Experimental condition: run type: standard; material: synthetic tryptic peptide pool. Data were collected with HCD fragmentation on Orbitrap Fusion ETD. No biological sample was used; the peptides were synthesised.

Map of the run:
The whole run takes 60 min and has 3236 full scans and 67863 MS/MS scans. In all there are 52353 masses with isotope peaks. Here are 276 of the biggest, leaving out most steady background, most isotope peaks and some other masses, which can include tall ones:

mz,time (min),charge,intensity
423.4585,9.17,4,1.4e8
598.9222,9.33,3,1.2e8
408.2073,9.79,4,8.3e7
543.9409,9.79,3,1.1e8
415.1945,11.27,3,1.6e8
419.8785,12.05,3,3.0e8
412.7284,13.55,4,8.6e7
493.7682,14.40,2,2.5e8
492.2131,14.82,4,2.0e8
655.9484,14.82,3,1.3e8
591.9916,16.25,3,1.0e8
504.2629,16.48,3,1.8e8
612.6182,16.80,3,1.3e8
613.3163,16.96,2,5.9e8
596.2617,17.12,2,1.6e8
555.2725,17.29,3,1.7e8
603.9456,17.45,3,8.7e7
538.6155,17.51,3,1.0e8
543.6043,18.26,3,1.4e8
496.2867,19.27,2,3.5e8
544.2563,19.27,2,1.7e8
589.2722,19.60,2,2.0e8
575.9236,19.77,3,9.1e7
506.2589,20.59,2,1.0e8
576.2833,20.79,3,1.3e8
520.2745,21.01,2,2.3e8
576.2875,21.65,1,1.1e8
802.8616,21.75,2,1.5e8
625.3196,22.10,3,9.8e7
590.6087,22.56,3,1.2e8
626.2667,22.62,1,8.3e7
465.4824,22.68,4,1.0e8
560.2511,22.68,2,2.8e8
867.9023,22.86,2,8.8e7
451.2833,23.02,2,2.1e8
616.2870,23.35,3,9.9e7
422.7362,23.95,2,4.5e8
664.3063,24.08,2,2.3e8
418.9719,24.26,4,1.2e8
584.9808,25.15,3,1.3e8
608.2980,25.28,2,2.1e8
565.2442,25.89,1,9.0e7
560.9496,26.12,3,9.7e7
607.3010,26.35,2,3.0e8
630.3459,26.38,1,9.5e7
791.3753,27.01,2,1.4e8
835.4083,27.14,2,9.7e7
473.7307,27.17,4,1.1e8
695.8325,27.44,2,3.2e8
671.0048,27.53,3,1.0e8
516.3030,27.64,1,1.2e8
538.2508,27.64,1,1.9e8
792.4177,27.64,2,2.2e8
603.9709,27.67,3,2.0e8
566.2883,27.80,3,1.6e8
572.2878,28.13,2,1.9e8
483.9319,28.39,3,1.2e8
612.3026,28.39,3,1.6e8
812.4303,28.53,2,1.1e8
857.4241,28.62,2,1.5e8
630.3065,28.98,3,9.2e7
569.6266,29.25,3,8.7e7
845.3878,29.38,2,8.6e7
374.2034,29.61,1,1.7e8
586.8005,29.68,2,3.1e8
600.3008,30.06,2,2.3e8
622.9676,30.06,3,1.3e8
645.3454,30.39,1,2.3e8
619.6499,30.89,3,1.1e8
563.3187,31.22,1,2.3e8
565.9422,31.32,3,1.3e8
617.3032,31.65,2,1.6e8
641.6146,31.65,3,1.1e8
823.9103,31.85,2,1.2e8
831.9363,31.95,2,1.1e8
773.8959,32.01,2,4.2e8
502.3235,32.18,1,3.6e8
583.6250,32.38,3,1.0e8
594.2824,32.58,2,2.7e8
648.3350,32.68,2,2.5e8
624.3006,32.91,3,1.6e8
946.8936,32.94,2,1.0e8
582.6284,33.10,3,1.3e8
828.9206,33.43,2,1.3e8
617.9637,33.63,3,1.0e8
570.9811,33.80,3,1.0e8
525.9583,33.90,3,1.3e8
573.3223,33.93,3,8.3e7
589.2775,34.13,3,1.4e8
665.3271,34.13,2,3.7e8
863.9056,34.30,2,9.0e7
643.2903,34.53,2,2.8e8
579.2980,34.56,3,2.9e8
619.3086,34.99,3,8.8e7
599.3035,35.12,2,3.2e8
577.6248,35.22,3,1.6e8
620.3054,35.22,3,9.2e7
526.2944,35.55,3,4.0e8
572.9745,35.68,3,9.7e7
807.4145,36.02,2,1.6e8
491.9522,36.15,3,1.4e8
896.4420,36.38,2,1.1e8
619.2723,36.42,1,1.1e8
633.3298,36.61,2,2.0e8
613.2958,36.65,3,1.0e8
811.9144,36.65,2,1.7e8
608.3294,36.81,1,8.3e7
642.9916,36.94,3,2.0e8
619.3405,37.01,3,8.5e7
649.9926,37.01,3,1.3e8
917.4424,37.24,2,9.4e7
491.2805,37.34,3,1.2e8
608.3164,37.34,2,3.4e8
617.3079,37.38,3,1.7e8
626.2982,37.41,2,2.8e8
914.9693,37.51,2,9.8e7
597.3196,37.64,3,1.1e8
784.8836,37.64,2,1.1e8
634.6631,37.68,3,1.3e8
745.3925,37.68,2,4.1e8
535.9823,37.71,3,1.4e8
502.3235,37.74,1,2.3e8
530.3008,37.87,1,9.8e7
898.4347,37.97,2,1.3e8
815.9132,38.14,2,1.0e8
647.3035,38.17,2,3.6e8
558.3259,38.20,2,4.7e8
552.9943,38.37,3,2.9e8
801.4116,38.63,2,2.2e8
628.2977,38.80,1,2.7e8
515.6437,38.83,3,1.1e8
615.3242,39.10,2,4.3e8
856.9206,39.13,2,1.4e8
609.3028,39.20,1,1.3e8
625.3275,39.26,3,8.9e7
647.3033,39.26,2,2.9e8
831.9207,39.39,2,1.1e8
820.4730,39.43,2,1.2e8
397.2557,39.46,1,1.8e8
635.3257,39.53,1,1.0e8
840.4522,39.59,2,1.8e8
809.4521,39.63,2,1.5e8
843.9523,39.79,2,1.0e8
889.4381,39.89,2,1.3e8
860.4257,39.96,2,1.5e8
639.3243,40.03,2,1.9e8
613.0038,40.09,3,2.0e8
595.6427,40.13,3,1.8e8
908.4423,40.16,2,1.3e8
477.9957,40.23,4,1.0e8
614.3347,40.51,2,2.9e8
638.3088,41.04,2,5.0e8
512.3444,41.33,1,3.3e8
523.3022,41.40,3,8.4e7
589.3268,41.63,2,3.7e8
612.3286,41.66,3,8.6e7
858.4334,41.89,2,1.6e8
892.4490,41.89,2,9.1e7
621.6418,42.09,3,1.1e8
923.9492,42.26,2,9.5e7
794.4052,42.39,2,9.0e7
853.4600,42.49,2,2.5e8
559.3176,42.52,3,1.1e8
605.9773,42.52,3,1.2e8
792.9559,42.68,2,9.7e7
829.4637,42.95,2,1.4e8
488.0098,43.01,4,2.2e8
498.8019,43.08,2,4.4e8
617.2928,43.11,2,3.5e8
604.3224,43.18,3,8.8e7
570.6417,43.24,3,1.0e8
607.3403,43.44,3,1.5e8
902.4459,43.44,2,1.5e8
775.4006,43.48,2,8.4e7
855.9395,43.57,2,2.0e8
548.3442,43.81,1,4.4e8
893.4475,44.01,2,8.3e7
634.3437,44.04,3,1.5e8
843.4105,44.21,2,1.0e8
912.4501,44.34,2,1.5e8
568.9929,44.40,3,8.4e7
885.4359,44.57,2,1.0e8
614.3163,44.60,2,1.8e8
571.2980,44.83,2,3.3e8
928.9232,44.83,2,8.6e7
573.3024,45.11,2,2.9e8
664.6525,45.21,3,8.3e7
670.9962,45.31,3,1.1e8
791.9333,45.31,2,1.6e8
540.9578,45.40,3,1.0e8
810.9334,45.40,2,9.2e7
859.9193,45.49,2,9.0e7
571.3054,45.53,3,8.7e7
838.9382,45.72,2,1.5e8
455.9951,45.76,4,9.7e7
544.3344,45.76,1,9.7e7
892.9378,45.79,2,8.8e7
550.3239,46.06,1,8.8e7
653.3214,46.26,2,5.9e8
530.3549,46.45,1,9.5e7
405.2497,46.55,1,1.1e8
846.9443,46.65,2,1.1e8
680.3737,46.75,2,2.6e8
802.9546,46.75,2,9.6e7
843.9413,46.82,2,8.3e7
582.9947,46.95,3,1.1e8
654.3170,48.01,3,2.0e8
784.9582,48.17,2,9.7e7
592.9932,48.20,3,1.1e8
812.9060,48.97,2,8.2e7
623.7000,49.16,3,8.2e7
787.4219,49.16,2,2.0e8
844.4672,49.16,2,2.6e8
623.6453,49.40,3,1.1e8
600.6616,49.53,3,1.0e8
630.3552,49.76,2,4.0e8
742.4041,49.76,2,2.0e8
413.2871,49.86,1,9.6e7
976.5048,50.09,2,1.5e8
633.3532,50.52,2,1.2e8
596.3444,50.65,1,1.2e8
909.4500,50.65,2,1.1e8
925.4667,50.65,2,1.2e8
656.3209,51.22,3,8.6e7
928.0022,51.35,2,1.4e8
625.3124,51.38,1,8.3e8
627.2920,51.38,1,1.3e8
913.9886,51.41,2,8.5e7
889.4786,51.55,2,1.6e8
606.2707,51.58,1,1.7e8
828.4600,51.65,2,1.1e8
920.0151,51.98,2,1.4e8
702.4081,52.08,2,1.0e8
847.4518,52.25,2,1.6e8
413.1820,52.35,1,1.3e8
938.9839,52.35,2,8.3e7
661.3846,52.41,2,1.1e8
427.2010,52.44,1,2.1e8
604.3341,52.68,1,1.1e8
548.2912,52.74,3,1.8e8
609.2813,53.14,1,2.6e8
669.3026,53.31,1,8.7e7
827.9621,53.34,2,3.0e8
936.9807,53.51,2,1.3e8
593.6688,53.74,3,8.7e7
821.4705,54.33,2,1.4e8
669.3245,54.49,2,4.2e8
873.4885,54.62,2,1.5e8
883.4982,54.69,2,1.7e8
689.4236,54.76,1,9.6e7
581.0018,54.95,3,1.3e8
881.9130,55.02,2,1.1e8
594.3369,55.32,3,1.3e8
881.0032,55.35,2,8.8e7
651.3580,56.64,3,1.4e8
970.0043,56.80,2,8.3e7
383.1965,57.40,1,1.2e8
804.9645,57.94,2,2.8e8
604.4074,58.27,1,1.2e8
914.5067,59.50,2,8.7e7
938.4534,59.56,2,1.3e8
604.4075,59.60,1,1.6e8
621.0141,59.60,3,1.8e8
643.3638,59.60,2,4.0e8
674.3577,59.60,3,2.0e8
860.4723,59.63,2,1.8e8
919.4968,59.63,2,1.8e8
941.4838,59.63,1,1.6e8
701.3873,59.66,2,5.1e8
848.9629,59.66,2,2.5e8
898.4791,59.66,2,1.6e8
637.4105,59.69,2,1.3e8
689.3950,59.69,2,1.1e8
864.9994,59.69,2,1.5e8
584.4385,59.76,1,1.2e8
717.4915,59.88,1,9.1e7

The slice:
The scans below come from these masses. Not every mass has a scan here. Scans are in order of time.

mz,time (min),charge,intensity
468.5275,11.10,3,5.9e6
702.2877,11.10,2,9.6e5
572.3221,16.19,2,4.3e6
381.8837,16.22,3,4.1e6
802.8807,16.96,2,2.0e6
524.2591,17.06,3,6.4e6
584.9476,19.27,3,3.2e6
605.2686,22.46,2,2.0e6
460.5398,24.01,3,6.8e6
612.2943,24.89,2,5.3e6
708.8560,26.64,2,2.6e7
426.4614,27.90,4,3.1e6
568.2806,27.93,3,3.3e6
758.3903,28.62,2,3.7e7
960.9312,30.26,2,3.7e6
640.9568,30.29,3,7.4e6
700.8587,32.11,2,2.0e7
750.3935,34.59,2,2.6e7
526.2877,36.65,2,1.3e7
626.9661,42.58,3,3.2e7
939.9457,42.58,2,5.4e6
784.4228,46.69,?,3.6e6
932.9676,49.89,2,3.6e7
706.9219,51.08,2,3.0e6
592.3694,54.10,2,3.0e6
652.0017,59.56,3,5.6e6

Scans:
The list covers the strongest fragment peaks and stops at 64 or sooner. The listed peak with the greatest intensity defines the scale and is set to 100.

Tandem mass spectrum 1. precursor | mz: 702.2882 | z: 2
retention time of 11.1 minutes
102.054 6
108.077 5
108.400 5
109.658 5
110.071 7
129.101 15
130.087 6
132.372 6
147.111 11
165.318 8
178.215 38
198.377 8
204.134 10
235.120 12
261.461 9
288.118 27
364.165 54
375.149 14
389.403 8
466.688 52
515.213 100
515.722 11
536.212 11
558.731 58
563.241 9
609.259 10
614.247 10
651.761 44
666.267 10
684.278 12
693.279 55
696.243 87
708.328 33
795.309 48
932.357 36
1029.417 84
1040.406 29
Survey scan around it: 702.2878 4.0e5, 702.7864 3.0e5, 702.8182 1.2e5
What each peak is: [(147.111, "y1+"), (204.134, "y2+"), (364.165, "y3+"), (536.212, "y5+"), (696.243, "y6+"), (795.309, "y7+"), (932.357, "y8+"), (466.688, "y8++"), (1029.417, "y9+"), (515.213, "y9++"), (558.731, "y10++"), (651.761, "y12++"), (288.118, "b3+"), (375.149, "b4+"), (609.259, "b6+"), (708.328, "b7+"), (1040.406, "b10+"), (129.101, "y1-H2O+"), (130.087, "y1-NH3+"), (614.247, "y11-H2O++"), (693.279, "precursor-H2O++"), (235.120, "PH internal"), (666.267, "PHVC(+57.02)GD internal"), (102.054, "immonium E"), (110.071, "immonium H"), (515.722, "y9++ isotope")]
Interpretation: TGESPHVC(+57.02)GDC(+57.02)GK
Est. probability: 99%

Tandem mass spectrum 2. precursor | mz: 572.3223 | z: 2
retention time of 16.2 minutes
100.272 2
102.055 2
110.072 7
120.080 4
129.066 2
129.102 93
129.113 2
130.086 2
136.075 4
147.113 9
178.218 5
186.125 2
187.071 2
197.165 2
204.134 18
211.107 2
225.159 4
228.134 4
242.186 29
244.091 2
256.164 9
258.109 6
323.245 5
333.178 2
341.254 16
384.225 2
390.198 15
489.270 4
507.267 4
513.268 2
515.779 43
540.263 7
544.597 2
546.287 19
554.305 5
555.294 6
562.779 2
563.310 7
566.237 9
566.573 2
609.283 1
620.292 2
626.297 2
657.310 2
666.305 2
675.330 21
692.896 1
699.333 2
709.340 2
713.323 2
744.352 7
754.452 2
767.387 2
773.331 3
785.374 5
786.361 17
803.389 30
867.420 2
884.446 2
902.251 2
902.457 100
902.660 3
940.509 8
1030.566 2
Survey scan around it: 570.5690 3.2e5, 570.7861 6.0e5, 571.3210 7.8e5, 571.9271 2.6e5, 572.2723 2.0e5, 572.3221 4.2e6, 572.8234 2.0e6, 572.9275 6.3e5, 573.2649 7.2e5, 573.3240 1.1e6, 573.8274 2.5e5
What each peak is: [(147.113, "y1+"), (204.134, "y2+"), (333.178, "y3+"), (390.198, "y4+"), (489.270, "y5+"), (546.287, "y6+"), (675.330, "y7+"), (803.389, "y8+"), (902.457, "y9+"), (515.779, "y10++"), (242.186, "b2+"), (341.254, "b3+"), (754.452, "b7+"), (940.509, "b9+"), (129.102, "y1-H2O+"), (130.086, "y1-NH3+"), (186.125, "y2-H2O+"), (785.374, "y8-H2O+"), (786.361, "y8-NH3+"), (884.446, "y9-H2O+"), (507.267, "y10-NH3++"), (225.159, "b2-NH3+"), (323.245, "b3-H2O+"), (187.071, "EG internal"), (228.134, "VQ internal"), (244.091, "GEG internal"), (258.109, "QE internal"), (102.055, "immonium E")]
Interpretation: IKVQEGVGEGK
Est. probability: 99%

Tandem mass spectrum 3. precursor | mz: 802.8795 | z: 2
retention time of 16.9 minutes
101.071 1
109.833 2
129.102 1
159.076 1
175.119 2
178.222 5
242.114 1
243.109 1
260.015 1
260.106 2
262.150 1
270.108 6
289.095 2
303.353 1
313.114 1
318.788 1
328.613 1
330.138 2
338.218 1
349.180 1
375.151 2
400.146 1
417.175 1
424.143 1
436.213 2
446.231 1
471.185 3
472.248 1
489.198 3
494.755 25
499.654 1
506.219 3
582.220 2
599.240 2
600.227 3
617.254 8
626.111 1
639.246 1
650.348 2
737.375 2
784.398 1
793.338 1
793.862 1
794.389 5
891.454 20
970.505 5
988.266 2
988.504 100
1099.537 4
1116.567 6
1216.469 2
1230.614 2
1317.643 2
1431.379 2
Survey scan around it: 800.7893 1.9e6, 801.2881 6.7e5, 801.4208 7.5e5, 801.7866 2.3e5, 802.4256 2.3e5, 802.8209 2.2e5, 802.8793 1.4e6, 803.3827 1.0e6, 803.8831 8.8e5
What each peak is: [(175.119, "y1+"), (262.150, "y2+"), (349.180, "y3+"), (650.348, "y6+"), (891.454, "y9+"), (446.231, "y9++"), (988.504, "y10+"), (494.755, "y10++"), (1116.567, "y11+"), (1230.614, "y12+"), (1317.643, "y13+"), (159.076, "b2+"), (375.151, "b4+"), (489.198, "b5+"), (617.254, "b6+"), (970.505, "y10-H2O+"), (1099.537, "y11-NH3+"), (270.108, "b3-H2O+"), (471.185, "b5-H2O+"), (599.240, "b6-H2O+"), (600.227, "b6-NH3+"), (242.114, "SPG internal"), (243.109, "NQ internal"), (330.138, "SNQ internal"), (101.071, "immonium Q")]
Interpretation: ASESNQPSPGSTLSSR
Est. probability: 95%

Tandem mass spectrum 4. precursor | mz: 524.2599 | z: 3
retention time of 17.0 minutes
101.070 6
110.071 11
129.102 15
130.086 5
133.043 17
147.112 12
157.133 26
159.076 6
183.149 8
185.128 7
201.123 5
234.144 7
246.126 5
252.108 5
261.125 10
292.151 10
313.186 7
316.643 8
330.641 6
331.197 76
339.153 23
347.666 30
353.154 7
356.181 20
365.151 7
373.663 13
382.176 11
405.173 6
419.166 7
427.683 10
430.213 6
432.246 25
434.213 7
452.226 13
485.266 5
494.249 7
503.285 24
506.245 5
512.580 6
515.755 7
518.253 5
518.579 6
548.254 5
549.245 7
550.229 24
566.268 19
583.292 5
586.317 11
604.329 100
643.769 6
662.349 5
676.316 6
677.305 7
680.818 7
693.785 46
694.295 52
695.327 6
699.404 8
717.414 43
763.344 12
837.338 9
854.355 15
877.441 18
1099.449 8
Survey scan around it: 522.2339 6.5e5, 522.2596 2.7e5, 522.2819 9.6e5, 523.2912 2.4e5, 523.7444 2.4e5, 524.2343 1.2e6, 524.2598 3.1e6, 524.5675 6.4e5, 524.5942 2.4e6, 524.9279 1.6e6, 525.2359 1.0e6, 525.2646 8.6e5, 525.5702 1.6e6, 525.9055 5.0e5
What each peak is: [(147.112, "y1+"), (234.144, "y2+"), (331.197, "y3+"), (432.246, "y4+"), (503.285, "y5+"), (604.329, "y6+"), (717.414, "y7+"), (877.441, "y8+"), (252.108, "b2+"), (353.154, "b3+"), (452.226, "b4+"), (566.268, "b5+"), (347.666, "b6++"), (854.355, "b7+"), (427.683, "b7++"), (129.102, "y1-H2O+"), (130.086, "y1-NH3+"), (313.186, "y3-H2O+"), (485.266, "y5-H2O+"), (586.317, "y6-H2O+"), (699.404, "y7-H2O+"), (494.249, "y9-H2O++"), (434.213, "b4-H2O+"), (548.254, "b5-H2O+"), (549.245, "b5-NH3+"), (676.316, "b6-H2O+"), (677.305, "b6-NH3+"), (339.153, "b6-NH3++"), (837.338, "b7-NH3+"), (419.166, "b7-NH3++"), (518.253, "precursor-H2O+++"), (518.579, "precursor-NH3+++"), (201.123, "TV internal"), (101.070, "immonium Q"), (110.071, "immonium H"), (133.043, "immonium C(cam)")]
Interpretation: HNTVNQC(+57.02)LTATPSK
Est. probability: 99%

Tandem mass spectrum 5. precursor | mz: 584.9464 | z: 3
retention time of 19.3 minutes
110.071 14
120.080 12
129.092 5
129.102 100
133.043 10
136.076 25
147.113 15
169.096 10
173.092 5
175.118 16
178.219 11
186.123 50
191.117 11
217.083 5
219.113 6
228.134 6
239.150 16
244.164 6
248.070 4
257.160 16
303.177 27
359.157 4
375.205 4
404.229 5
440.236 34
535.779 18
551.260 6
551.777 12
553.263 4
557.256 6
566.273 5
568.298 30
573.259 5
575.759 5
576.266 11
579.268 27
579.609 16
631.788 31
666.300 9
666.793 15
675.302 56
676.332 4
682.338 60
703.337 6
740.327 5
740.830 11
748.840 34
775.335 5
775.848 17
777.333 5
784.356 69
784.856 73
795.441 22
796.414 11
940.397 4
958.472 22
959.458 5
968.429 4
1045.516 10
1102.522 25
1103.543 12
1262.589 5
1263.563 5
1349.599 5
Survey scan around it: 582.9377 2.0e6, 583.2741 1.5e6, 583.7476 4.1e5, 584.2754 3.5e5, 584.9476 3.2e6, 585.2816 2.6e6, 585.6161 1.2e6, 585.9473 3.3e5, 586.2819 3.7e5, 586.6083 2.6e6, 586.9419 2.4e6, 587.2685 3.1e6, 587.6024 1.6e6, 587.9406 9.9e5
What each peak is: [(175.118, "y1+"), (303.177, "y2+"), (440.236, "y3+"), (568.298, "y4+"), (682.338, "y5+"), (1045.516, "y8+"), (551.777, "y9++"), (631.788, "y10++"), (1349.599, "y11+"), (675.302, "y11++"), (748.840, "y12++"), (784.356, "y13++"), (186.123, "b2+"), (257.160, "b3+"), (404.229, "b4+"), (666.300, "y11-H2O++"), (666.793, "y11-NH3++"), (740.327, "y12-NH3++"), (775.848, "y13-NH3++"), (169.096, "b2-NH3+"), (239.150, "b3-H2O+"), (120.080, "b3-H2O++"), (777.333, "b8-H2O+"), (940.397, "b9-H2O+"), (579.268, "precursor-NH3+++"), (191.117, "AF-CO internal"), (219.113, "AF internal"), (228.134, "LN internal"), (248.070, "SC(+57.02) internal"), (110.071, "immonium H"), (133.043, "immonium C(cam)"), (136.076, "immonium Y"), (579.609, "precursor-NH3+++ isotope"), (784.856, "y13++ isotope")]
Interpretation: GKAFSC(+57.02)GSYLNQHQR
Est. probability: 99%

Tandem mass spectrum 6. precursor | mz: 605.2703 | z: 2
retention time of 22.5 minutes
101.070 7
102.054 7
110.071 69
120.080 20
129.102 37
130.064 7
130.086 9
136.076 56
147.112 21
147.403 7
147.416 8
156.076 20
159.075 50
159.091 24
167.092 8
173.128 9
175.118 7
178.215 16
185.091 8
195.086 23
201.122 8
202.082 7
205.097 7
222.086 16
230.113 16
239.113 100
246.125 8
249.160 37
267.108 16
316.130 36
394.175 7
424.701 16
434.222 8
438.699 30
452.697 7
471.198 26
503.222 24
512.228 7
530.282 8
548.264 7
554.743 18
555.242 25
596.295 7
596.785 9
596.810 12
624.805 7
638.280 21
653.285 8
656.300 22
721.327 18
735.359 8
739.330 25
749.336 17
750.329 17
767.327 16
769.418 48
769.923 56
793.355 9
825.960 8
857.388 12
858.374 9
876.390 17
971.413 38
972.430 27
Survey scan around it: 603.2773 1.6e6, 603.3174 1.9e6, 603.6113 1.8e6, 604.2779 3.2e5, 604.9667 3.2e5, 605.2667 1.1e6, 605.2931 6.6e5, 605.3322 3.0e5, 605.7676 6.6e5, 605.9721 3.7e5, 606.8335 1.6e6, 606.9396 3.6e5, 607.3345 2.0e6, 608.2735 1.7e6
What each peak is: [(205.097, "y1+"), (471.198, "y3+"), (971.413, "y8+"), (554.743, "y9++"), (239.113, "b2+"), (739.330, "b7+"), (876.390, "b8+"), (438.699, "b8++"), (503.222, "b9++"), (316.130, "y2-H2O+"), (721.327, "b7-H2O+"), (858.374, "b8-H2O+"), (102.054, "immonium E"), (110.071, "immonium H"), (159.091, "immonium W"), (555.242, "y9++ isotope"), (972.430, "y8+ isotope")]
Interpretation: THNGESLHEW
Est. probability: 99%

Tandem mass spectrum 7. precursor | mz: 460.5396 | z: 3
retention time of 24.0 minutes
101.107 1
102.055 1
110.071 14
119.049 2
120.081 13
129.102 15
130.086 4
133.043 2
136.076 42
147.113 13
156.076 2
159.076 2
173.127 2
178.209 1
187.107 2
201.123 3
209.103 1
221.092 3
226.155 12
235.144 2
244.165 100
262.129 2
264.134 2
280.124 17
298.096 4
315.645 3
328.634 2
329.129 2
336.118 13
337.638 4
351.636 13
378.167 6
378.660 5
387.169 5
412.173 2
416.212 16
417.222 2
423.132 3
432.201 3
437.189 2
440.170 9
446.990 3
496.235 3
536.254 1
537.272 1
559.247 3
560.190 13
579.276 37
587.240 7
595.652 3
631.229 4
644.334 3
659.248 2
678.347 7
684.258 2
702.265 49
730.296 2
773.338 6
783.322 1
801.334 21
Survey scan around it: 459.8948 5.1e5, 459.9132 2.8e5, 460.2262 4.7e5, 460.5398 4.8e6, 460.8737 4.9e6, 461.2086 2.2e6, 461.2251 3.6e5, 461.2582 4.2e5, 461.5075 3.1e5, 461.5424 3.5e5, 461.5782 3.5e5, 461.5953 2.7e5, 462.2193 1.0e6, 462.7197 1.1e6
What each peak is: [(147.113, "y1+"), (244.165, "y2+"), (416.212, "y4+"), (579.276, "y5+"), (678.347, "y6+"), (440.170, "b4+"), (587.240, "b5+"), (702.265, "b6+"), (351.636, "b6++"), (801.334, "b7+"), (129.102, "y1-H2O+"), (130.086, "y1-NH3+"), (226.155, "y2-H2O+"), (262.129, "b3-H2O+"), (684.258, "b6-H2O+"), (783.322, "b7-H2O+"), (412.173, "a4+"), (559.247, "a5+"), (773.338, "a7+"), (209.103, "AH internal"), (221.092, "YG internal"), (298.096, "HC(+57.02) internal"), (336.118, "YGD internal"), (378.167, "DVY internal"), (423.132, "C(+57.02)FD internal"), (560.190, "HC(+57.02)FD internal"), (101.107, "immonium K"), (110.071, "immonium H"), (120.081, "immonium F"), (133.043, "immonium C(cam)"), (136.076, "immonium Y"), (417.222, "y4+ isotope")]
Interpretation: AAHC(+57.02)FDVYGDPK
Est. probability: 99%

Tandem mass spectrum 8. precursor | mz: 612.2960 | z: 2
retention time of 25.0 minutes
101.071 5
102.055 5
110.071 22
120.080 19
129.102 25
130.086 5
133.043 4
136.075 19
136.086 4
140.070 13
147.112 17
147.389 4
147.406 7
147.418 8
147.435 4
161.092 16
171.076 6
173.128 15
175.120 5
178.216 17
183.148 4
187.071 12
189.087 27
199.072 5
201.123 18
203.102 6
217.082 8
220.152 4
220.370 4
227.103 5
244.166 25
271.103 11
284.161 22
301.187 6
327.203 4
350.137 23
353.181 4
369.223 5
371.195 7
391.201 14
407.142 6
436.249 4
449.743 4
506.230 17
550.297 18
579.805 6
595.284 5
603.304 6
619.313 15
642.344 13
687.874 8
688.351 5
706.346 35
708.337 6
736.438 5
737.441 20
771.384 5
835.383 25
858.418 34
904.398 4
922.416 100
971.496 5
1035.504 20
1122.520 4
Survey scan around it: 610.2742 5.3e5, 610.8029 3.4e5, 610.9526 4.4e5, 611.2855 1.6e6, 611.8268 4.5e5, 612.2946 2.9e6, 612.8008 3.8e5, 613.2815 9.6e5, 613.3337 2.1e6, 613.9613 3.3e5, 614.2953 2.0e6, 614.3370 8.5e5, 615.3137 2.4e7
What each peak is: [(147.112, "y1+"), (244.166, "y2+"), (391.201, "y3+"), (506.230, "y4+"), (619.313, "y5+"), (706.346, "y6+"), (835.383, "y7+"), (922.416, "y8+"), (1035.504, "y9+"), (1122.520, "y10+"), (189.087, "b2+"), (129.102, "y1-H2O+"), (130.086, "y1-NH3+"), (327.203, "y3-CH4SO+"), (642.344, "y6-CH4SO+"), (771.384, "y7-CH4SO+"), (858.418, "y8-CH4SO+"), (904.398, "y8-H2O+"), (971.496, "y9-CH4SO+"), (171.076, "b2-H2O+"), (284.161, "b3-H2O+"), (371.195, "b4-H2O+"), (161.092, "a2+"), (173.128, "SI-CO internal"), (199.072, "SE-H2O internal"), (201.123, "SI internal"), (217.082, "SE internal"), (102.055, "immonium E")]
Interpretation: TSISESLDM(+15.99)PK
Est. probability: 99%

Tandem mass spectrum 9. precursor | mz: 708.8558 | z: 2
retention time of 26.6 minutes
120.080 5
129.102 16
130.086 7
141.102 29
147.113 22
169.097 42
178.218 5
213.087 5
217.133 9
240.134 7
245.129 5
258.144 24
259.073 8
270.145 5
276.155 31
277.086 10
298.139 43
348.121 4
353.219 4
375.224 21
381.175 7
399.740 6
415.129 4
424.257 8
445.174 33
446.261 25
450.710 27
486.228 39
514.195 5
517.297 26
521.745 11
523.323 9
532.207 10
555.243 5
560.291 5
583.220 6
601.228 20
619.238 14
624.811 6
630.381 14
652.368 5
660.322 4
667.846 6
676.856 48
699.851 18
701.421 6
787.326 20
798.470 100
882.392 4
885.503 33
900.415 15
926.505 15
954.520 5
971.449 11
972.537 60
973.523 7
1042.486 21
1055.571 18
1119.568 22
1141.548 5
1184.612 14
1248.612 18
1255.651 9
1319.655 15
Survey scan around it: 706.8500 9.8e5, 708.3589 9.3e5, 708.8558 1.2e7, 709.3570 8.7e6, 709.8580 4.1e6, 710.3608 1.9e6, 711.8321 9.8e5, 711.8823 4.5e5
What each peak is: [(147.113, "y1+"), (276.155, "y2+"), (375.224, "y3+"), (446.261, "y4+"), (517.297, "y5+"), (630.381, "y6+"), (701.421, "y7+"), (798.470, "y8+"), (399.740, "y8++"), (885.503, "y9+"), (972.537, "y10+"), (1119.568, "y11+"), (560.291, "y11++"), (1248.612, "y12+"), (624.811, "y12++"), (1319.655, "y13+"), (660.322, "y13++"), (169.097, "b2+"), (298.139, "b3+"), (445.174, "b4+"), (532.207, "b5+"), (619.238, "b6+"), (787.326, "b8+"), (900.415, "b9+"), (971.449, "b10+"), (1042.486, "b11+"), (1141.548, "b12+"), (129.102, "y1-H2O+"), (130.086, "y1-NH3+"), (258.144, "y2-H2O+"), (954.520, "y10-H2O+"), (1055.571, "y11-CH4SO+"), (1184.612, "y12-CH4SO+"), (1255.651, "y13-CH4SO+"), (381.175, "b4-CH4SO+"), (514.195, "b5-H2O+"), (555.243, "b6-CH4SO+"), (601.228, "b6-H2O+"), (141.102, "a2+"), (270.145, "a3+"), (676.856, "precursor-CH4SO++"), (699.851, "precursor-H2O++"), (259.073, "EM(+15.99)-H2O internal"), (277.086, "EM(+15.99) internal"), (348.121, "AEM(+15.99) internal"), (353.219, "PALA internal"), (424.257, "PALAA internal"), (523.323, "PALAAV internal")]
Interpretation: PAEM(+15.99)SSPALAAVEK
Est. probability: 99%

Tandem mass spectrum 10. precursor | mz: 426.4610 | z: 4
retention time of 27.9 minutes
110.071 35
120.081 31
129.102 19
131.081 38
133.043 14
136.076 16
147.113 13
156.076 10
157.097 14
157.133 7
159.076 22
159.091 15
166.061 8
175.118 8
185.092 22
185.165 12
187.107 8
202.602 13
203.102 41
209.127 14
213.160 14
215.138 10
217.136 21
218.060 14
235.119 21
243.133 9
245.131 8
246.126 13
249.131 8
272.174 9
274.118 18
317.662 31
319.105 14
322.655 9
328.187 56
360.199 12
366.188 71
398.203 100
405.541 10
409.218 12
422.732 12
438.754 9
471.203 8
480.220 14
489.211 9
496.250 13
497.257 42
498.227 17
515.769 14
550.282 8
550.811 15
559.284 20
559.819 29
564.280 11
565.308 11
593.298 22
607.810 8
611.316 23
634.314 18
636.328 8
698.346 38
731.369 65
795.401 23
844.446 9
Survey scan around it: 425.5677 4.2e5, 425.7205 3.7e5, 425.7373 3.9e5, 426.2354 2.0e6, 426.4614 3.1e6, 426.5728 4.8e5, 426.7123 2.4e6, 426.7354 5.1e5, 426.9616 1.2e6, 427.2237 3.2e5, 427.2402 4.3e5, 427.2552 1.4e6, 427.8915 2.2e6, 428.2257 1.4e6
What each peak is: [(175.118, "y1+"), (360.199, "y3+"), (497.257, "y4+"), (249.131, "y4++"), (634.314, "y5+"), (317.662, "y5++"), (731.369, "y6+"), (366.188, "y6++"), (844.446, "y7+"), (422.732, "y7++"), (515.769, "y8++"), (559.284, "y9++"), (607.810, "y10++"), (405.541, "y10+++"), (636.328, "y11++"), (159.076, "b2+"), (319.105, "b3+"), (489.211, "b5+"), (550.282, "y9-H2O++"), (471.203, "b5-H2O+"), (131.081, "a2+"), (110.071, "immonium H"), (133.043, "immonium C(cam)"), (159.091, "immonium W")]
Interpretation: TGC(+57.02)LGPSWLPHHQGR
Est. probability: 99%

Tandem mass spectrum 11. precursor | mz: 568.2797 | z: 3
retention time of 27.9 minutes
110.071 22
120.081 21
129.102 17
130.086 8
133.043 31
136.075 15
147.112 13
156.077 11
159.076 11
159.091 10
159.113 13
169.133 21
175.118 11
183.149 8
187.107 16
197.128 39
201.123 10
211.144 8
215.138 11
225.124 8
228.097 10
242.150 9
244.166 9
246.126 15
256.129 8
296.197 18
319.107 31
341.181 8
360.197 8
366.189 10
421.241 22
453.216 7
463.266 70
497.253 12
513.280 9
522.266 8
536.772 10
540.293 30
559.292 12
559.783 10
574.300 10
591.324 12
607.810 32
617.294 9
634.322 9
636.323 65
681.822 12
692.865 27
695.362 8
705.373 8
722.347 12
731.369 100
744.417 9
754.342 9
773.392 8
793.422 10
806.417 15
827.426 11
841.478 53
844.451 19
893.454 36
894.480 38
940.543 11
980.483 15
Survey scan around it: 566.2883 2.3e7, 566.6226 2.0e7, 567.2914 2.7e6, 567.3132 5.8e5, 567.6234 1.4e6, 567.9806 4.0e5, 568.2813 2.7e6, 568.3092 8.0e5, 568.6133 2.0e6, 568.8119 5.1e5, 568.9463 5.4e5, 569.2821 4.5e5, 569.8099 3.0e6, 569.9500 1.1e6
The same neutral mass as scan 10, at another charge and at about the same time. Recurring here: scan 10's y4+, y5+, y6+, y6++, y7+, y9++, y10++ and y11++.
What each peak is: [(175.118, "y1+"), (360.197, "y3+"), (497.253, "y4+"), (634.322, "y5+"), (731.369, "y6+"), (366.189, "y6++"), (844.451, "y7+"), (559.292, "y9++"), (607.810, "y10++"), (636.323, "y11++"), (692.865, "y12++"), (159.076, "b2+"), (319.107, "b3+"), (617.294, "y5-NH3+"), (827.426, "y7-NH3+"), (110.071, "immonium H"), (133.043, "immonium C(cam)"), (159.091, "immonium W")]
Interpretation: TGC(+57.02)LGPSWLPHHQGR
Est. probability: 99%

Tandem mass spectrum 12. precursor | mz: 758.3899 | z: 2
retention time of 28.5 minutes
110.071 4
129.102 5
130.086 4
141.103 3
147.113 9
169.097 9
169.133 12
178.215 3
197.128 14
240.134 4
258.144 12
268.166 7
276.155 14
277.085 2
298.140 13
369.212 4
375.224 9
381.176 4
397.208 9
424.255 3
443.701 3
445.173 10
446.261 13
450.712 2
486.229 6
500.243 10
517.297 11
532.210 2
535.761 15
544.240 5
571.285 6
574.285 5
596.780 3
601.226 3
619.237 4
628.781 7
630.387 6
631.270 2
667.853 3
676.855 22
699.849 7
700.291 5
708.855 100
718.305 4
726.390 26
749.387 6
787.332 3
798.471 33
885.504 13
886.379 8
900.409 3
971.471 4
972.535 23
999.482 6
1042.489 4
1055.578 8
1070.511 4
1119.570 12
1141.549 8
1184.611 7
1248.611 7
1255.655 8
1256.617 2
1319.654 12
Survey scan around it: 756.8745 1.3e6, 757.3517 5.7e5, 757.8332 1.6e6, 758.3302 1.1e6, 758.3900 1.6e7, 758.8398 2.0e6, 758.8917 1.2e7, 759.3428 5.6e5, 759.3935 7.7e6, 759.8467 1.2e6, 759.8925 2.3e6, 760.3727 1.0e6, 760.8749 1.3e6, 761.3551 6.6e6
Compared with scan 9, the neutral mass is about 99.07 Da heavier. The peaks in common include scan 9's y5+, y6+, y8+, y9+, y10+, y11+, y12+ and y13+. Shifted by that mass: scan 9's b2+ to 268.166 (b3+ here), b3+ to 397.208 (b4+ here), b4+ to 544.240 (b5+ here), b5+ to 631.270 (b6+ here), b6+ to 718.305 (b7+ here).
What each peak is: [(147.113, "y1+"), (276.155, "y2+"), (375.224, "y3+"), (446.261, "y4+"), (517.297, "y5+"), (630.387, "y6+"), (798.471, "y8+"), (885.504, "y9+"), (972.535, "y10+"), (1119.570, "y11+"), (1248.611, "y12+"), (1319.654, "y13+"), (708.855, "y14++"), (197.128, "b2+"), (268.166, "b3+"), (397.208, "b4+"), (544.240, "b5+"), (631.270, "b6+"), (718.305, "b7+"), (999.482, "b10+"), (1070.511, "b11+"), (1141.549, "b12+"), (129.102, "y1-H2O+"), (130.086, "y1-NH3+"), (258.144, "y2-H2O+"), (1055.578, "y11-CH4SO+"), (1184.611, "y12-CH4SO+"), (1255.655, "y13-CH4SO+"), (676.855, "y14-CH4SO++"), (699.849, "y14-H2O++"), (700.291, "b7-H2O+"), (169.133, "a2+"), (369.212, "a4+"), (726.390, "precursor-CH4SO++"), (749.387, "precursor-H2O++"), (141.103, "PA-CO internal"), (169.097, "PA internal"), (277.085, "EM(+15.99) internal"), (298.140, "PAE internal"), (424.255, "PALAA internal"), (445.173, "PAEM(+15.99) internal"), (532.210, "PAEM(+15.99)S internal"), (619.237, "PAEM(+15.99)SS internal")]
Interpretation: VPAEM(+15.99)SSPALAAVEK
Est. probability: 99%

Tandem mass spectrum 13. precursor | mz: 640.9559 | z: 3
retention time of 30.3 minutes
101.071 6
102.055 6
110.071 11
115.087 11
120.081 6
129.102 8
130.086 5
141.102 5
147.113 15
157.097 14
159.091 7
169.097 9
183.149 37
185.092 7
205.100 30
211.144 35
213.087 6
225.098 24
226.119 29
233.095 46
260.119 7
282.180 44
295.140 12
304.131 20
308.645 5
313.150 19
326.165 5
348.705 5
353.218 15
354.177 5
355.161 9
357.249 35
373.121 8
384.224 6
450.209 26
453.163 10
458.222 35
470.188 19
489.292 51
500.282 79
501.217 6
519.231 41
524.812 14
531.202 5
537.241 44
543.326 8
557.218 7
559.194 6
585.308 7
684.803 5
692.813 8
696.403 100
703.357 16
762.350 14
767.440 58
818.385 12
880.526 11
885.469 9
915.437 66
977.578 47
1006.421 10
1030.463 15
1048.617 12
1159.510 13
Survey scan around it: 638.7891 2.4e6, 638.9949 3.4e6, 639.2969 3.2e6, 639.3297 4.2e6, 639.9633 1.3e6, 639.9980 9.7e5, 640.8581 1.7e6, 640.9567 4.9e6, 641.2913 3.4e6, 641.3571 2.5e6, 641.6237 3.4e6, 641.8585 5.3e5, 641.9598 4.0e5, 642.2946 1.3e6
What each peak is: [(147.113, "y1+"), (357.249, "y3+"), (543.326, "y4+"), (703.357, "y5+"), (818.385, "y6+"), (915.437, "y7+"), (458.222, "y7++"), (1030.463, "y8+"), (1159.510, "y9+"), (692.813, "y11++"), (225.098, "b2+"), (450.209, "b4+"), (537.241, "b5+"), (762.350, "b7+"), (1006.421, "b9+"), (129.102, "y1-H2O+"), (130.086, "y1-NH3+"), (519.231, "b5-H2O+"), (260.119, "b5-H2O++"), (308.645, "b6-H2O++"), (295.140, "SPQ-H2O internal"), (313.150, "SPQ internal"), (355.161, "PQE internal"), (373.121, "PDC(+57.02) internal"), (470.188, "PQED internal"), (559.194, "PDC(+57.02)W internal"), (101.071, "immonium Q"), (102.055, "immonium E"), (110.071, "immonium H"), (159.091, "immonium W")]
Interpretation: HSPQSPQEDPDC(+57.02)WPLK
Est. probability: 99%

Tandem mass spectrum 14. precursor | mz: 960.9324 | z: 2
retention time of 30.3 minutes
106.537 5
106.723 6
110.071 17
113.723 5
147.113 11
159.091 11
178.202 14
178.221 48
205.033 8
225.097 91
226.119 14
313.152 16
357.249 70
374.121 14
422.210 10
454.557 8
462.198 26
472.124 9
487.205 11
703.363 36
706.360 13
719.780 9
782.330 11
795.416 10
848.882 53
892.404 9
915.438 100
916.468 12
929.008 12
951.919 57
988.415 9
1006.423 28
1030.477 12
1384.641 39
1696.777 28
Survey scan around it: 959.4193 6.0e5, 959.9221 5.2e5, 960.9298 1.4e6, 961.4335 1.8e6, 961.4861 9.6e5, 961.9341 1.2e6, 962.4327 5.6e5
The same neutral mass as scan 13, in a different charge state and at about the same time. The peaks in common include that scan's b2+, b9+, y1+, y3+, y5+, y7+ and y8+.
What each peak is: [(147.113, "y1+"), (357.249, "y3+"), (703.363, "y5+"), (915.438, "y7+"), (1030.477, "y8+"), (1384.641, "y11+"), (1696.777, "y14+"), (848.882, "y14++"), (892.404, "y15++"), (225.097, "b2+"), (1006.423, "b9+"), (988.415, "b9-H2O+"), (951.919, "precursor-H2O++"), (226.119, "PQ internal"), (313.152, "SPQ internal"), (110.071, "immonium H"), (159.091, "immonium W")]
Interpretation: HSPQSPQEDPDC(+57.02)WPLK
Est. probability: 99%

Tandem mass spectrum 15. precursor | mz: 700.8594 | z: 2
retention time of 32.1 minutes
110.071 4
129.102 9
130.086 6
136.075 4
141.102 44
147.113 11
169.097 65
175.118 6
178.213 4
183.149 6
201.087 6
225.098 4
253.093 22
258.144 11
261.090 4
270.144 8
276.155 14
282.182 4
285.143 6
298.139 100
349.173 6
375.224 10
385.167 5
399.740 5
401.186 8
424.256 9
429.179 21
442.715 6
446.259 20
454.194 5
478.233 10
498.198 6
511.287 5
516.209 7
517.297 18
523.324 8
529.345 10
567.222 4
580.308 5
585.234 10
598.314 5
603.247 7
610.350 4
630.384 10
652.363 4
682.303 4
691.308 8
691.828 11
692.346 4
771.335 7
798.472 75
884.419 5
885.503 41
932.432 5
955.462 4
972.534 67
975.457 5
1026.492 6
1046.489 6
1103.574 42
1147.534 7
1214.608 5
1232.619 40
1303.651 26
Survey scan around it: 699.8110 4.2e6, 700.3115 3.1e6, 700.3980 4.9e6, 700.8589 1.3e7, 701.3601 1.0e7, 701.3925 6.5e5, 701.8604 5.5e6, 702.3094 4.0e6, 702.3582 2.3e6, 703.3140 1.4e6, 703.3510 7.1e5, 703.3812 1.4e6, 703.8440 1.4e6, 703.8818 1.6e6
Relative to scan 9, this peptide measures about 15.99 Da lighter. Shared peaks include that scan's y3+, y4+, y5+, y6+, y8+, y8++, y9+ and y10+. Shifted by that mass: that scan's b4+ to 429.179, b5+ to 516.209, b6+ to 603.247, b8+ to 771.335, b9+ to 884.419.
What each peak is: [(147.113, "y1+"), (276.155, "y2+"), (375.224, "y3+"), (446.259, "y4+"), (517.297, "y5+"), (630.384, "y6+"), (798.472, "y8+"), (399.740, "y8++"), (885.503, "y9+"), (972.534, "y10+"), (1103.574, "y11+"), (1232.619, "y12+"), (1303.651, "y13+"), (169.097, "b2+"), (298.139, "b3+"), (429.179, "b4+"), (516.209, "b5+"), (603.247, "b6+"), (771.335, "b8+"), (884.419, "b9+"), (955.462, "b10+"), (1026.492, "b11+"), (129.102, "y1-H2O+"), (130.086, "y1-NH3+"), (258.144, "y2-H2O+"), (1214.608, "y12-H2O+"), (498.198, "b5-H2O+"), (585.234, "b6-H2O+"), (141.102, "a2+"), (270.144, "a3+"), (401.186, "a4+"), (692.346, "precursor-NH3++"), (201.087, "AE internal"), (261.090, "EM internal"), (282.182, "PAL internal"), (424.256, "PALAA internal"), (523.324, "PALAAV internal")]
Interpretation: PAEMSSPALAAVEK
Est. probability: 99%

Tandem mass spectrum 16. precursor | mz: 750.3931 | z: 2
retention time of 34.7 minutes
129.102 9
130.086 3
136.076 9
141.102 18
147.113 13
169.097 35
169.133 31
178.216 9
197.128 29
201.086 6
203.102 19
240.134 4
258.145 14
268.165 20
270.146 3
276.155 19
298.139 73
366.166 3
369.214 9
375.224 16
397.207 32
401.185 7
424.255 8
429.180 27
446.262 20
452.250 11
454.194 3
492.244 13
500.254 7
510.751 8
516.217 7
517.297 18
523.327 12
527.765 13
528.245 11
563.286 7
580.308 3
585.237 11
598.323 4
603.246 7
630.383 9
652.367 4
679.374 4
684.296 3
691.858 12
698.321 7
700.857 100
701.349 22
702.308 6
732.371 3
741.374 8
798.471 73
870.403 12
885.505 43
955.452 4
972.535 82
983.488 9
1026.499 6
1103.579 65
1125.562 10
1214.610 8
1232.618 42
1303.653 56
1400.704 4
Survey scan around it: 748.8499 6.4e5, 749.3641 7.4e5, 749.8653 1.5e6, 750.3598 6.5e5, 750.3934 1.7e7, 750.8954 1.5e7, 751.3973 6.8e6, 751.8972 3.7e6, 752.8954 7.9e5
Compared with scan 12, this peptide measures about 15.99 Da lighter. Shared peaks include scan 12's y2+, y3+, y4+, y5+, y6+, y8+, y9+ and y10+. Moved by the same mass: that scan's b5+ to 528.245, b7+ to 702.308, b10+ to 983.488, b12+ to 1125.562, y11+ to 1103.579.
What each peak is: [(147.113, "y1+"), (276.155, "y2+"), (375.224, "y3+"), (446.262, "y4+"), (517.297, "y5+"), (630.383, "y6+"), (798.471, "y8+"), (885.505, "y9+"), (972.535, "y10+"), (1103.579, "y11+"), (1232.618, "y12+"), (1303.653, "y13+"), (1400.704, "y14+"), (700.857, "y14++"), (197.128, "b2+"), (268.165, "b3+"), (397.207, "b4+"), (528.245, "b5+"), (702.308, "b7+"), (870.403, "b9+"), (983.488, "b10+"), (1125.562, "b12+"), (129.102, "y1-H2O+"), (130.086, "y1-NH3+"), (258.145, "y2-H2O+"), (1214.610, "y12-H2O+"), (691.858, "y14-H2O++"), (684.296, "b7-H2O+"), (169.133, "a2+"), (369.214, "a4+"), (500.254, "a5+"), (141.102, "PA-CO internal"), (169.097, "PA internal"), (201.086, "AE internal"), (298.139, "PAE internal"), (424.255, "PALAA internal"), (429.180, "PAEM internal"), (516.217, "PAEMS internal"), (523.327, "PALAAV internal"), (603.246, "PAEMSS internal"), (701.349, "y14++ isotope")]
Interpretation: VPAEMSSPALAAVEK
Est. probability: 99%

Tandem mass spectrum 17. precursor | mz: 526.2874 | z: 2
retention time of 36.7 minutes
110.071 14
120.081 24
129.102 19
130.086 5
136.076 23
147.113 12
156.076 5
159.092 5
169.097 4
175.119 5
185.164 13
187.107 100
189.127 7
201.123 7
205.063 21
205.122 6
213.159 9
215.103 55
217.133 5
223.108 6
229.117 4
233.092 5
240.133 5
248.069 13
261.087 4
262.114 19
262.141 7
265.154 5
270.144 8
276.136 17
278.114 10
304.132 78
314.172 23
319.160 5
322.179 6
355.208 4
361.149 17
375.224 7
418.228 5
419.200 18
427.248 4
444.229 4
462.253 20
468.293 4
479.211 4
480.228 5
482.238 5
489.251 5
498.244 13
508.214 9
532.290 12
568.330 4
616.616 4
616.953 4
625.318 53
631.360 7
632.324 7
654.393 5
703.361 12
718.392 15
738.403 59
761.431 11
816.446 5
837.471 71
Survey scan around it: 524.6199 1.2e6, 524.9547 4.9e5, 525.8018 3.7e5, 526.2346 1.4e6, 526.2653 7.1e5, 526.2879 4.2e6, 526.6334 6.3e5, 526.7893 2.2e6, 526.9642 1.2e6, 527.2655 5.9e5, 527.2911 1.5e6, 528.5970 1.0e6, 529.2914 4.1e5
What each peak is: [(147.113, "y1+"), (262.141, "y2+"), (375.224, "y3+"), (462.253, "y4+"), (625.318, "y5+"), (738.403, "y6+"), (837.471, "y7+"), (215.103, "b2+"), (314.172, "b3+"), (129.102, "y1-H2O+"), (130.086, "y1-NH3+"), (187.107, "a2+"), (185.164, "VL-CO internal"), (201.123, "SL internal"), (213.159, "VL internal"), (229.117, "LD internal"), (479.211, "YSLD internal"), (136.076, "immonium Y")]
Interpretation: DVVLYSLDK
Est. probability: 99%

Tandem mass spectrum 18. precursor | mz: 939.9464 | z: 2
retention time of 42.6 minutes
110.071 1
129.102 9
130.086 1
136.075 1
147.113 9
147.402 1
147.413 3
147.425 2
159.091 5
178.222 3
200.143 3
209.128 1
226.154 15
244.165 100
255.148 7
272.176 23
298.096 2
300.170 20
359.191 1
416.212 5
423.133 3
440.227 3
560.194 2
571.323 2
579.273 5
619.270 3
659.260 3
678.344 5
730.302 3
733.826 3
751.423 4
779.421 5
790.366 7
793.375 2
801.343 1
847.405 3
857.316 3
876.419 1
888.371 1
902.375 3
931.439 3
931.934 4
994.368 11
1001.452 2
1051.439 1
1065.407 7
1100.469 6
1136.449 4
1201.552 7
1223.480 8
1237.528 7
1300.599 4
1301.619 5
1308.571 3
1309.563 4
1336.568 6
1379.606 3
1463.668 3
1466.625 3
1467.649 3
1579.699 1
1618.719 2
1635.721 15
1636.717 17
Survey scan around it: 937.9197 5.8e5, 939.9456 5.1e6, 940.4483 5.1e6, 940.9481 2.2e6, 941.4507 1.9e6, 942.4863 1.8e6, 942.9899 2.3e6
Compared with scan 7, the neutral mass is about 499.28 Da heavier. Recurring here: that scan's y1+, y2+, y4+, y5+ and y6+. Shifted by that mass: scan 7's b6+ to 1201.552 (b10+ here), b7+ to 1300.599 (b11+ here).
What each peak is: [(147.113, "y1+"), (244.165, "y2+"), (359.191, "y3+"), (416.212, "y4+"), (579.273, "y5+"), (678.344, "y6+"), (793.375, "y7+"), (1100.469, "y9+"), (1237.528, "y10+"), (619.270, "y10++"), (1308.571, "y11+"), (1379.606, "y12+"), (1466.625, "y13+"), (733.826, "y13++"), (1579.699, "y14+"), (790.366, "y14++"), (300.170, "b2+"), (571.323, "b5+"), (779.421, "b7+"), (1201.552, "b10+"), (1300.599, "b11+"), (1463.668, "b12+"), (1635.721, "b14+"), (129.102, "y1-H2O+"), (130.086, "y1-NH3+"), (226.154, "y2-H2O+"), (272.176, "a2+"), (751.423, "a7+"), (931.439, "precursor-NH3++"), (298.096, "HC(+57.02) internal"), (423.133, "C(+57.02)FD internal"), (560.194, "HC(+57.02)FD internal"), (110.071, "immonium H"), (136.075, "immonium Y"), (159.091, "immonium W"), (931.934, "precursor-NH3++ isotope"), (1301.619, "b11+ isotope"), (1309.563, "y11+ isotope"), (1467.649, "y13+ isotope"), (1636.717, "b14+ isotope")]
Interpretation: WLLSAAHC(+57.02)FDVYGDPK
Est. probability: 99%

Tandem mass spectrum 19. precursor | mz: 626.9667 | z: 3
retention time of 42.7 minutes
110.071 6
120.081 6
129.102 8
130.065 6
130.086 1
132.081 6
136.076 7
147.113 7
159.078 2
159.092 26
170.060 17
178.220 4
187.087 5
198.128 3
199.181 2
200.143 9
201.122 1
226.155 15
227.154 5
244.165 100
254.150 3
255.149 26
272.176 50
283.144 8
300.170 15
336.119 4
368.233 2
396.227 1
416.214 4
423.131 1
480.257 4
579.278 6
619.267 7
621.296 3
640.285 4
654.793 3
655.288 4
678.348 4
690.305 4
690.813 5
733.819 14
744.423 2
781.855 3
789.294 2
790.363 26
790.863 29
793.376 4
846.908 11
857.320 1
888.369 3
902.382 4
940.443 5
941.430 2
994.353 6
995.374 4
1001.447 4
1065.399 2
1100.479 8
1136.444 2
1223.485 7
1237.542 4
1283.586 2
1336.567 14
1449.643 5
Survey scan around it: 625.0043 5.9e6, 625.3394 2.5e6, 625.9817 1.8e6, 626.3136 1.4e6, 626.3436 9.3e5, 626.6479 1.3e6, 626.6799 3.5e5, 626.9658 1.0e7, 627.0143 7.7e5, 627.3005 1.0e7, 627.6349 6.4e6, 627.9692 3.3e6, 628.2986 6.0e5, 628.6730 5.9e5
The same neutral mass as scan 18, at another charge and at about the same time. Shared peaks include scan 18's y5+, y6+, y7+, y9+, y10+, y10++, y13++ and y14++.
What each peak is: [(147.113, "y1+"), (244.165, "y2+"), (416.214, "y4+"), (579.278, "y5+"), (678.348, "y6+"), (793.376, "y7+"), (940.443, "y8+"), (1100.479, "y9+"), (1237.542, "y10+"), (619.267, "y10++"), (654.793, "y11++"), (690.305, "y12++"), (733.819, "y13++"), (790.363, "y14++"), (846.908, "y15++"), (300.170, "b2+"), (129.102, "y1-H2O+"), (130.086, "y1-NH3+"), (226.155, "y2-H2O+"), (781.855, "y14-NH3++"), (272.176, "a2+"), (621.296, "precursor-NH3+++"), (159.078, "SA internal"), (201.122, "LS internal"), (336.119, "YGD internal"), (423.131, "C(+57.02)FD internal"), (110.071, "immonium H"), (120.081, "immonium F"), (136.076, "immonium Y"), (159.092, "immonium W"), (227.154, "y2-H2O+ isotope"), (655.288, "y11++ isotope"), (690.813, "y12++ isotope"), (790.863, "y14++ isotope"), (941.430, "y8+ isotope")]
Interpretation: WLLSAAHC(+57.02)FDVYGDPK
Est. probability: 99%

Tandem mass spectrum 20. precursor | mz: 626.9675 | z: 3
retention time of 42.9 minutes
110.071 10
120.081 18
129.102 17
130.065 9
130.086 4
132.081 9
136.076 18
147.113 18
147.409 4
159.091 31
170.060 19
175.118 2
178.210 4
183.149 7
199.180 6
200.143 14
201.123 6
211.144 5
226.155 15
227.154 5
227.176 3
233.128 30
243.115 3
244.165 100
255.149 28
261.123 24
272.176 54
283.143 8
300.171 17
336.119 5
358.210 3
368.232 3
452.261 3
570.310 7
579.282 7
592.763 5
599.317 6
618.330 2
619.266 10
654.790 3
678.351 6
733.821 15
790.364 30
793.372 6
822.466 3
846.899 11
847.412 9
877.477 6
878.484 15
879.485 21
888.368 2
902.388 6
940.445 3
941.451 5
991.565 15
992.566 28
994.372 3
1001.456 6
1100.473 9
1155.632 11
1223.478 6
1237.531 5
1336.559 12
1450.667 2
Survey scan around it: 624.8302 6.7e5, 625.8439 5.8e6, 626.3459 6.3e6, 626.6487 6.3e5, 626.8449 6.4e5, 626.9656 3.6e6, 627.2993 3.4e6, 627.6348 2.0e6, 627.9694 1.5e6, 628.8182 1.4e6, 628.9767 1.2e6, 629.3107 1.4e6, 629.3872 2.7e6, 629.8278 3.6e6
The same precursor as scan 19 and at about the same time. Recurring here: scan 19's y8+, y9+, y10+, y10++, y11++, y13++, y14++ and y15++.
What each peak is: [(147.113, "y1+"), (244.165, "y2+"), (579.282, "y5+"), (678.351, "y6+"), (793.372, "y7+"), (940.445, "y8+"), (1100.473, "y9+"), (1237.531, "y10+"), (619.266, "y10++"), (654.790, "y11++"), (733.821, "y13++"), (790.364, "y14++"), (846.899, "y15++"), (300.171, "b2+"), (129.102, "y1-H2O+"), (130.086, "y1-NH3+"), (226.155, "y2-H2O+"), (272.176, "a2+"), (199.180, "LL-CO internal"), (201.123, "LS internal"), (227.176, "LL internal"), (336.119, "YGD internal"), (110.071, "immonium H"), (120.081, "immonium F"), (136.076, "immonium Y"), (159.091, "immonium W"), (227.154, "y2-H2O+ isotope"), (847.412, "y15++ isotope")]
Interpretation: WLLSAAHC(+57.02)FDVYGDPK
Est. probability: 99%

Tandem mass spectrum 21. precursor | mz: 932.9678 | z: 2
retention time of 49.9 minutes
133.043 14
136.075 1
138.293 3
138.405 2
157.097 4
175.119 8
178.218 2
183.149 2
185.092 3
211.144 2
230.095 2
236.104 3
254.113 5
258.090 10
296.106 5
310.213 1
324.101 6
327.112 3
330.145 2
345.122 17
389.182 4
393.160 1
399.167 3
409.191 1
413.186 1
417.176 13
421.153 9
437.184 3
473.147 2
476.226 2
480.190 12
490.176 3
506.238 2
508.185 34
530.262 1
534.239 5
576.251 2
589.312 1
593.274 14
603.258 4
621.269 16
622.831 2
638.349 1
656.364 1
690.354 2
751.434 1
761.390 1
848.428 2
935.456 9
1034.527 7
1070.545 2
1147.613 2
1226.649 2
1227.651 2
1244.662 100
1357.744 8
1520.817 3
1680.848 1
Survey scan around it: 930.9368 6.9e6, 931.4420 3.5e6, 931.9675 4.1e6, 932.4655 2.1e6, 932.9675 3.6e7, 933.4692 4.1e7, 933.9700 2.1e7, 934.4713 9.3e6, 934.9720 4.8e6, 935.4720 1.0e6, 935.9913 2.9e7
What each peak is: [(175.119, "y1+"), (476.226, "y3+"), (589.312, "y4+"), (690.354, "y5+"), (761.390, "y6+"), (848.428, "y7+"), (935.456, "y8+"), (1034.527, "y9+"), (1147.613, "y10+"), (1244.662, "y11+"), (622.831, "y11++"), (1357.744, "y12+"), (1520.817, "y13+"), (1680.848, "y14+"), (185.092, "b2+"), (345.122, "b3+"), (508.185, "b4+"), (621.269, "b5+"), (1226.649, "y11-H2O+"), (1227.651, "y11-NH3+"), (327.112, "b3-H2O+"), (490.176, "b4-H2O+"), (603.258, "b5-H2O+"), (157.097, "a2+"), (480.190, "a4+"), (593.274, "a5+"), (183.149, "IP-CO internal"), (211.144, "IP internal"), (230.095, "PC(+57.02)-CO internal"), (258.090, "PC(+57.02) internal"), (296.106, "C(+57.02)Y-CO internal"), (310.213, "PIV internal"), (324.101, "C(+57.02)Y internal"), (421.153, "PC(+57.02)Y internal"), (437.184, "C(+57.02)YI internal"), (534.239, "PC(+57.02)YI internal"), (133.043, "immonium C(cam)"), (136.075, "immonium Y")]
Interpretation: SPC(+57.02)YIPIVSSATLWDR
Est. probability: 99%

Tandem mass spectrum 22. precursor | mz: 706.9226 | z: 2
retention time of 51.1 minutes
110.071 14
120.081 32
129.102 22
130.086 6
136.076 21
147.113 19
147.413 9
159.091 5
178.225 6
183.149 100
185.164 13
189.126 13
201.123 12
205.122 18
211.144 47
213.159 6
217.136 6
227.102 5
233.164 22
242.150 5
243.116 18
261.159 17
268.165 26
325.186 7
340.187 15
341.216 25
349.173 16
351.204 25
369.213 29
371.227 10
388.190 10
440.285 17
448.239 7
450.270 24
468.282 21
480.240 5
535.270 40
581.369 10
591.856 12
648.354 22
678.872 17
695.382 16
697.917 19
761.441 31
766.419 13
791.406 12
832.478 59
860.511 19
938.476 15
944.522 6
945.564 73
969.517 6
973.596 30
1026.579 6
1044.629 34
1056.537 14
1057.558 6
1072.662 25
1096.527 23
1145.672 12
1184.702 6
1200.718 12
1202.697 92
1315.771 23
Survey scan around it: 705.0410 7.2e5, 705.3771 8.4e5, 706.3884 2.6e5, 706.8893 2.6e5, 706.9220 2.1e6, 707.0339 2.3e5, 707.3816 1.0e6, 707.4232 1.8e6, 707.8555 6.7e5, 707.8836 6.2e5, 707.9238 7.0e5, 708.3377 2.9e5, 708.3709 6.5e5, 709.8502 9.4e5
What each peak is: [(147.113, "y1+"), (349.173, "y3+"), (448.239, "y4+"), (535.270, "y5+"), (648.354, "y6+"), (761.441, "y7+"), (832.478, "y8+"), (945.564, "y9+"), (1044.629, "y10+"), (1145.672, "y11+"), (1202.697, "y12+"), (1315.771, "y13+"), (211.144, "b2+"), (268.165, "b3+"), (369.213, "b4+"), (468.282, "b5+"), (581.369, "b6+"), (129.102, "y1-H2O+"), (130.086, "y1-NH3+"), (1184.702, "y12-H2O+"), (351.204, "b4-H2O+"), (450.270, "b5-H2O+"), (183.149, "a2+"), (341.216, "a4+"), (440.285, "a5+"), (697.917, "precursor-H2O++"), (185.164, "VI-CO internal"), (201.123, "TV internal"), (213.159, "VI internal"), (371.227, "LGTV internal")]
Interpretation: PLGTVIALISVSDK
Est. probability: 99%

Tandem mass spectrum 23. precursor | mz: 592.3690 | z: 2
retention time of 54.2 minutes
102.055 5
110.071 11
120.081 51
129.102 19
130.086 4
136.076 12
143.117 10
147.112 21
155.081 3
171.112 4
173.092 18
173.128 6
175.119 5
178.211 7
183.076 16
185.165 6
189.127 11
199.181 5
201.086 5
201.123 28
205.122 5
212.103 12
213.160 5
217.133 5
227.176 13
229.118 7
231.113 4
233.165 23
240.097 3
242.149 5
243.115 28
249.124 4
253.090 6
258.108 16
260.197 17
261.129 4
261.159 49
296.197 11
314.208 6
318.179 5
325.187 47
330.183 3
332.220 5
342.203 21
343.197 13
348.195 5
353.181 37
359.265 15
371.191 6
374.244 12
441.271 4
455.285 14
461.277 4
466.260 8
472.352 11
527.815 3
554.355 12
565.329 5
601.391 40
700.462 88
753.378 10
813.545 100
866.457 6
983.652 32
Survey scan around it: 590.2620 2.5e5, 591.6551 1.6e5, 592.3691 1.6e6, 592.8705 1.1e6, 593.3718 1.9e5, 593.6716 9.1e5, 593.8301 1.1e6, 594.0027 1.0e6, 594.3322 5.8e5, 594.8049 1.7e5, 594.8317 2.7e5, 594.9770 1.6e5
What each peak is: [(147.112, "y1+"), (260.197, "y2+"), (359.265, "y3+"), (472.352, "y4+"), (601.391, "y5+"), (700.462, "y6+"), (813.545, "y7+"), (983.652, "y9+"), (201.086, "b2+"), (258.108, "b3+"), (371.191, "b4+"), (129.102, "y1-H2O+"), (130.086, "y1-NH3+"), (183.076, "b2-H2O+"), (240.097, "b3-H2O+"), (353.181, "b4-H2O+"), (466.260, "b5-H2O+"), (565.329, "b6-H2O+"), (102.055, "a1+"), (173.092, "a2+"), (343.197, "a4+"), (143.117, "GL-CO internal"), (171.112, "GL internal"), (185.165, "LV-CO internal"), (199.181, "LL-CO internal"), (201.123, "VE-CO internal"), (213.160, "LV internal"), (227.176, "LL internal"), (229.118, "VE internal"), (242.149, "AGL internal"), (342.203, "LVE internal"), (441.271, "VELV internal"), (455.285, "LLVE internal")]
Interpretation: EAGLLVELVLK
Est. probability: 99%

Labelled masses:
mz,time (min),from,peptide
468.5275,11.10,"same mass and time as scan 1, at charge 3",TGESPHVC(+57.02)GDC(+57.02)GK
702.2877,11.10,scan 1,TGESPHVC(+57.02)GDC(+57.02)GK
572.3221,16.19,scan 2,IKVQEGVGEGK
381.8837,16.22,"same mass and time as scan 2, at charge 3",IKVQEGVGEGK
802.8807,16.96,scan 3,ASESNQPSPGSTLSSR
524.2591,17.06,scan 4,HNTVNQC(+57.02)LTATPSK
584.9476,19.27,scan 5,GKAFSC(+57.02)GSYLNQHQR
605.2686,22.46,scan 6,THNGESLHEW
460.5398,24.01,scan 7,AAHC(+57.02)FDVYGDPK
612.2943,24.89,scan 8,TSISESLDM(+15.99)PK
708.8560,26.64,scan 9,PAEM(+15.99)SSPALAAVEK
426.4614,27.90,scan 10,TGC(+57.02)LGPSWLPHHQGR
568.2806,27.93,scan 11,TGC(+57.02)LGPSWLPHHQGR
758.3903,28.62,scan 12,VPAEM(+15.99)SSPALAAVEK
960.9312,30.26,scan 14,HSPQSPQEDPDC(+57.02)WPLK
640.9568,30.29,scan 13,HSPQSPQEDPDC(+57.02)WPLK
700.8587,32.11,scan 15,PAEMSSPALAAVEK
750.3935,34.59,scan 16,VPAEMSSPALAAVEK
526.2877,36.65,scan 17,DVVLYSLDK
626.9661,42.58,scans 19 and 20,WLLSAAHC(+57.02)FDVYGDPK
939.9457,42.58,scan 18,WLLSAAHC(+57.02)FDVYGDPK
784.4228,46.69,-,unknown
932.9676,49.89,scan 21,SPC(+57.02)YIPIVSSATLWDR
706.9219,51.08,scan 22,PLGTVIALISVSDK
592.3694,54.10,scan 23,EAGLLVELVLK
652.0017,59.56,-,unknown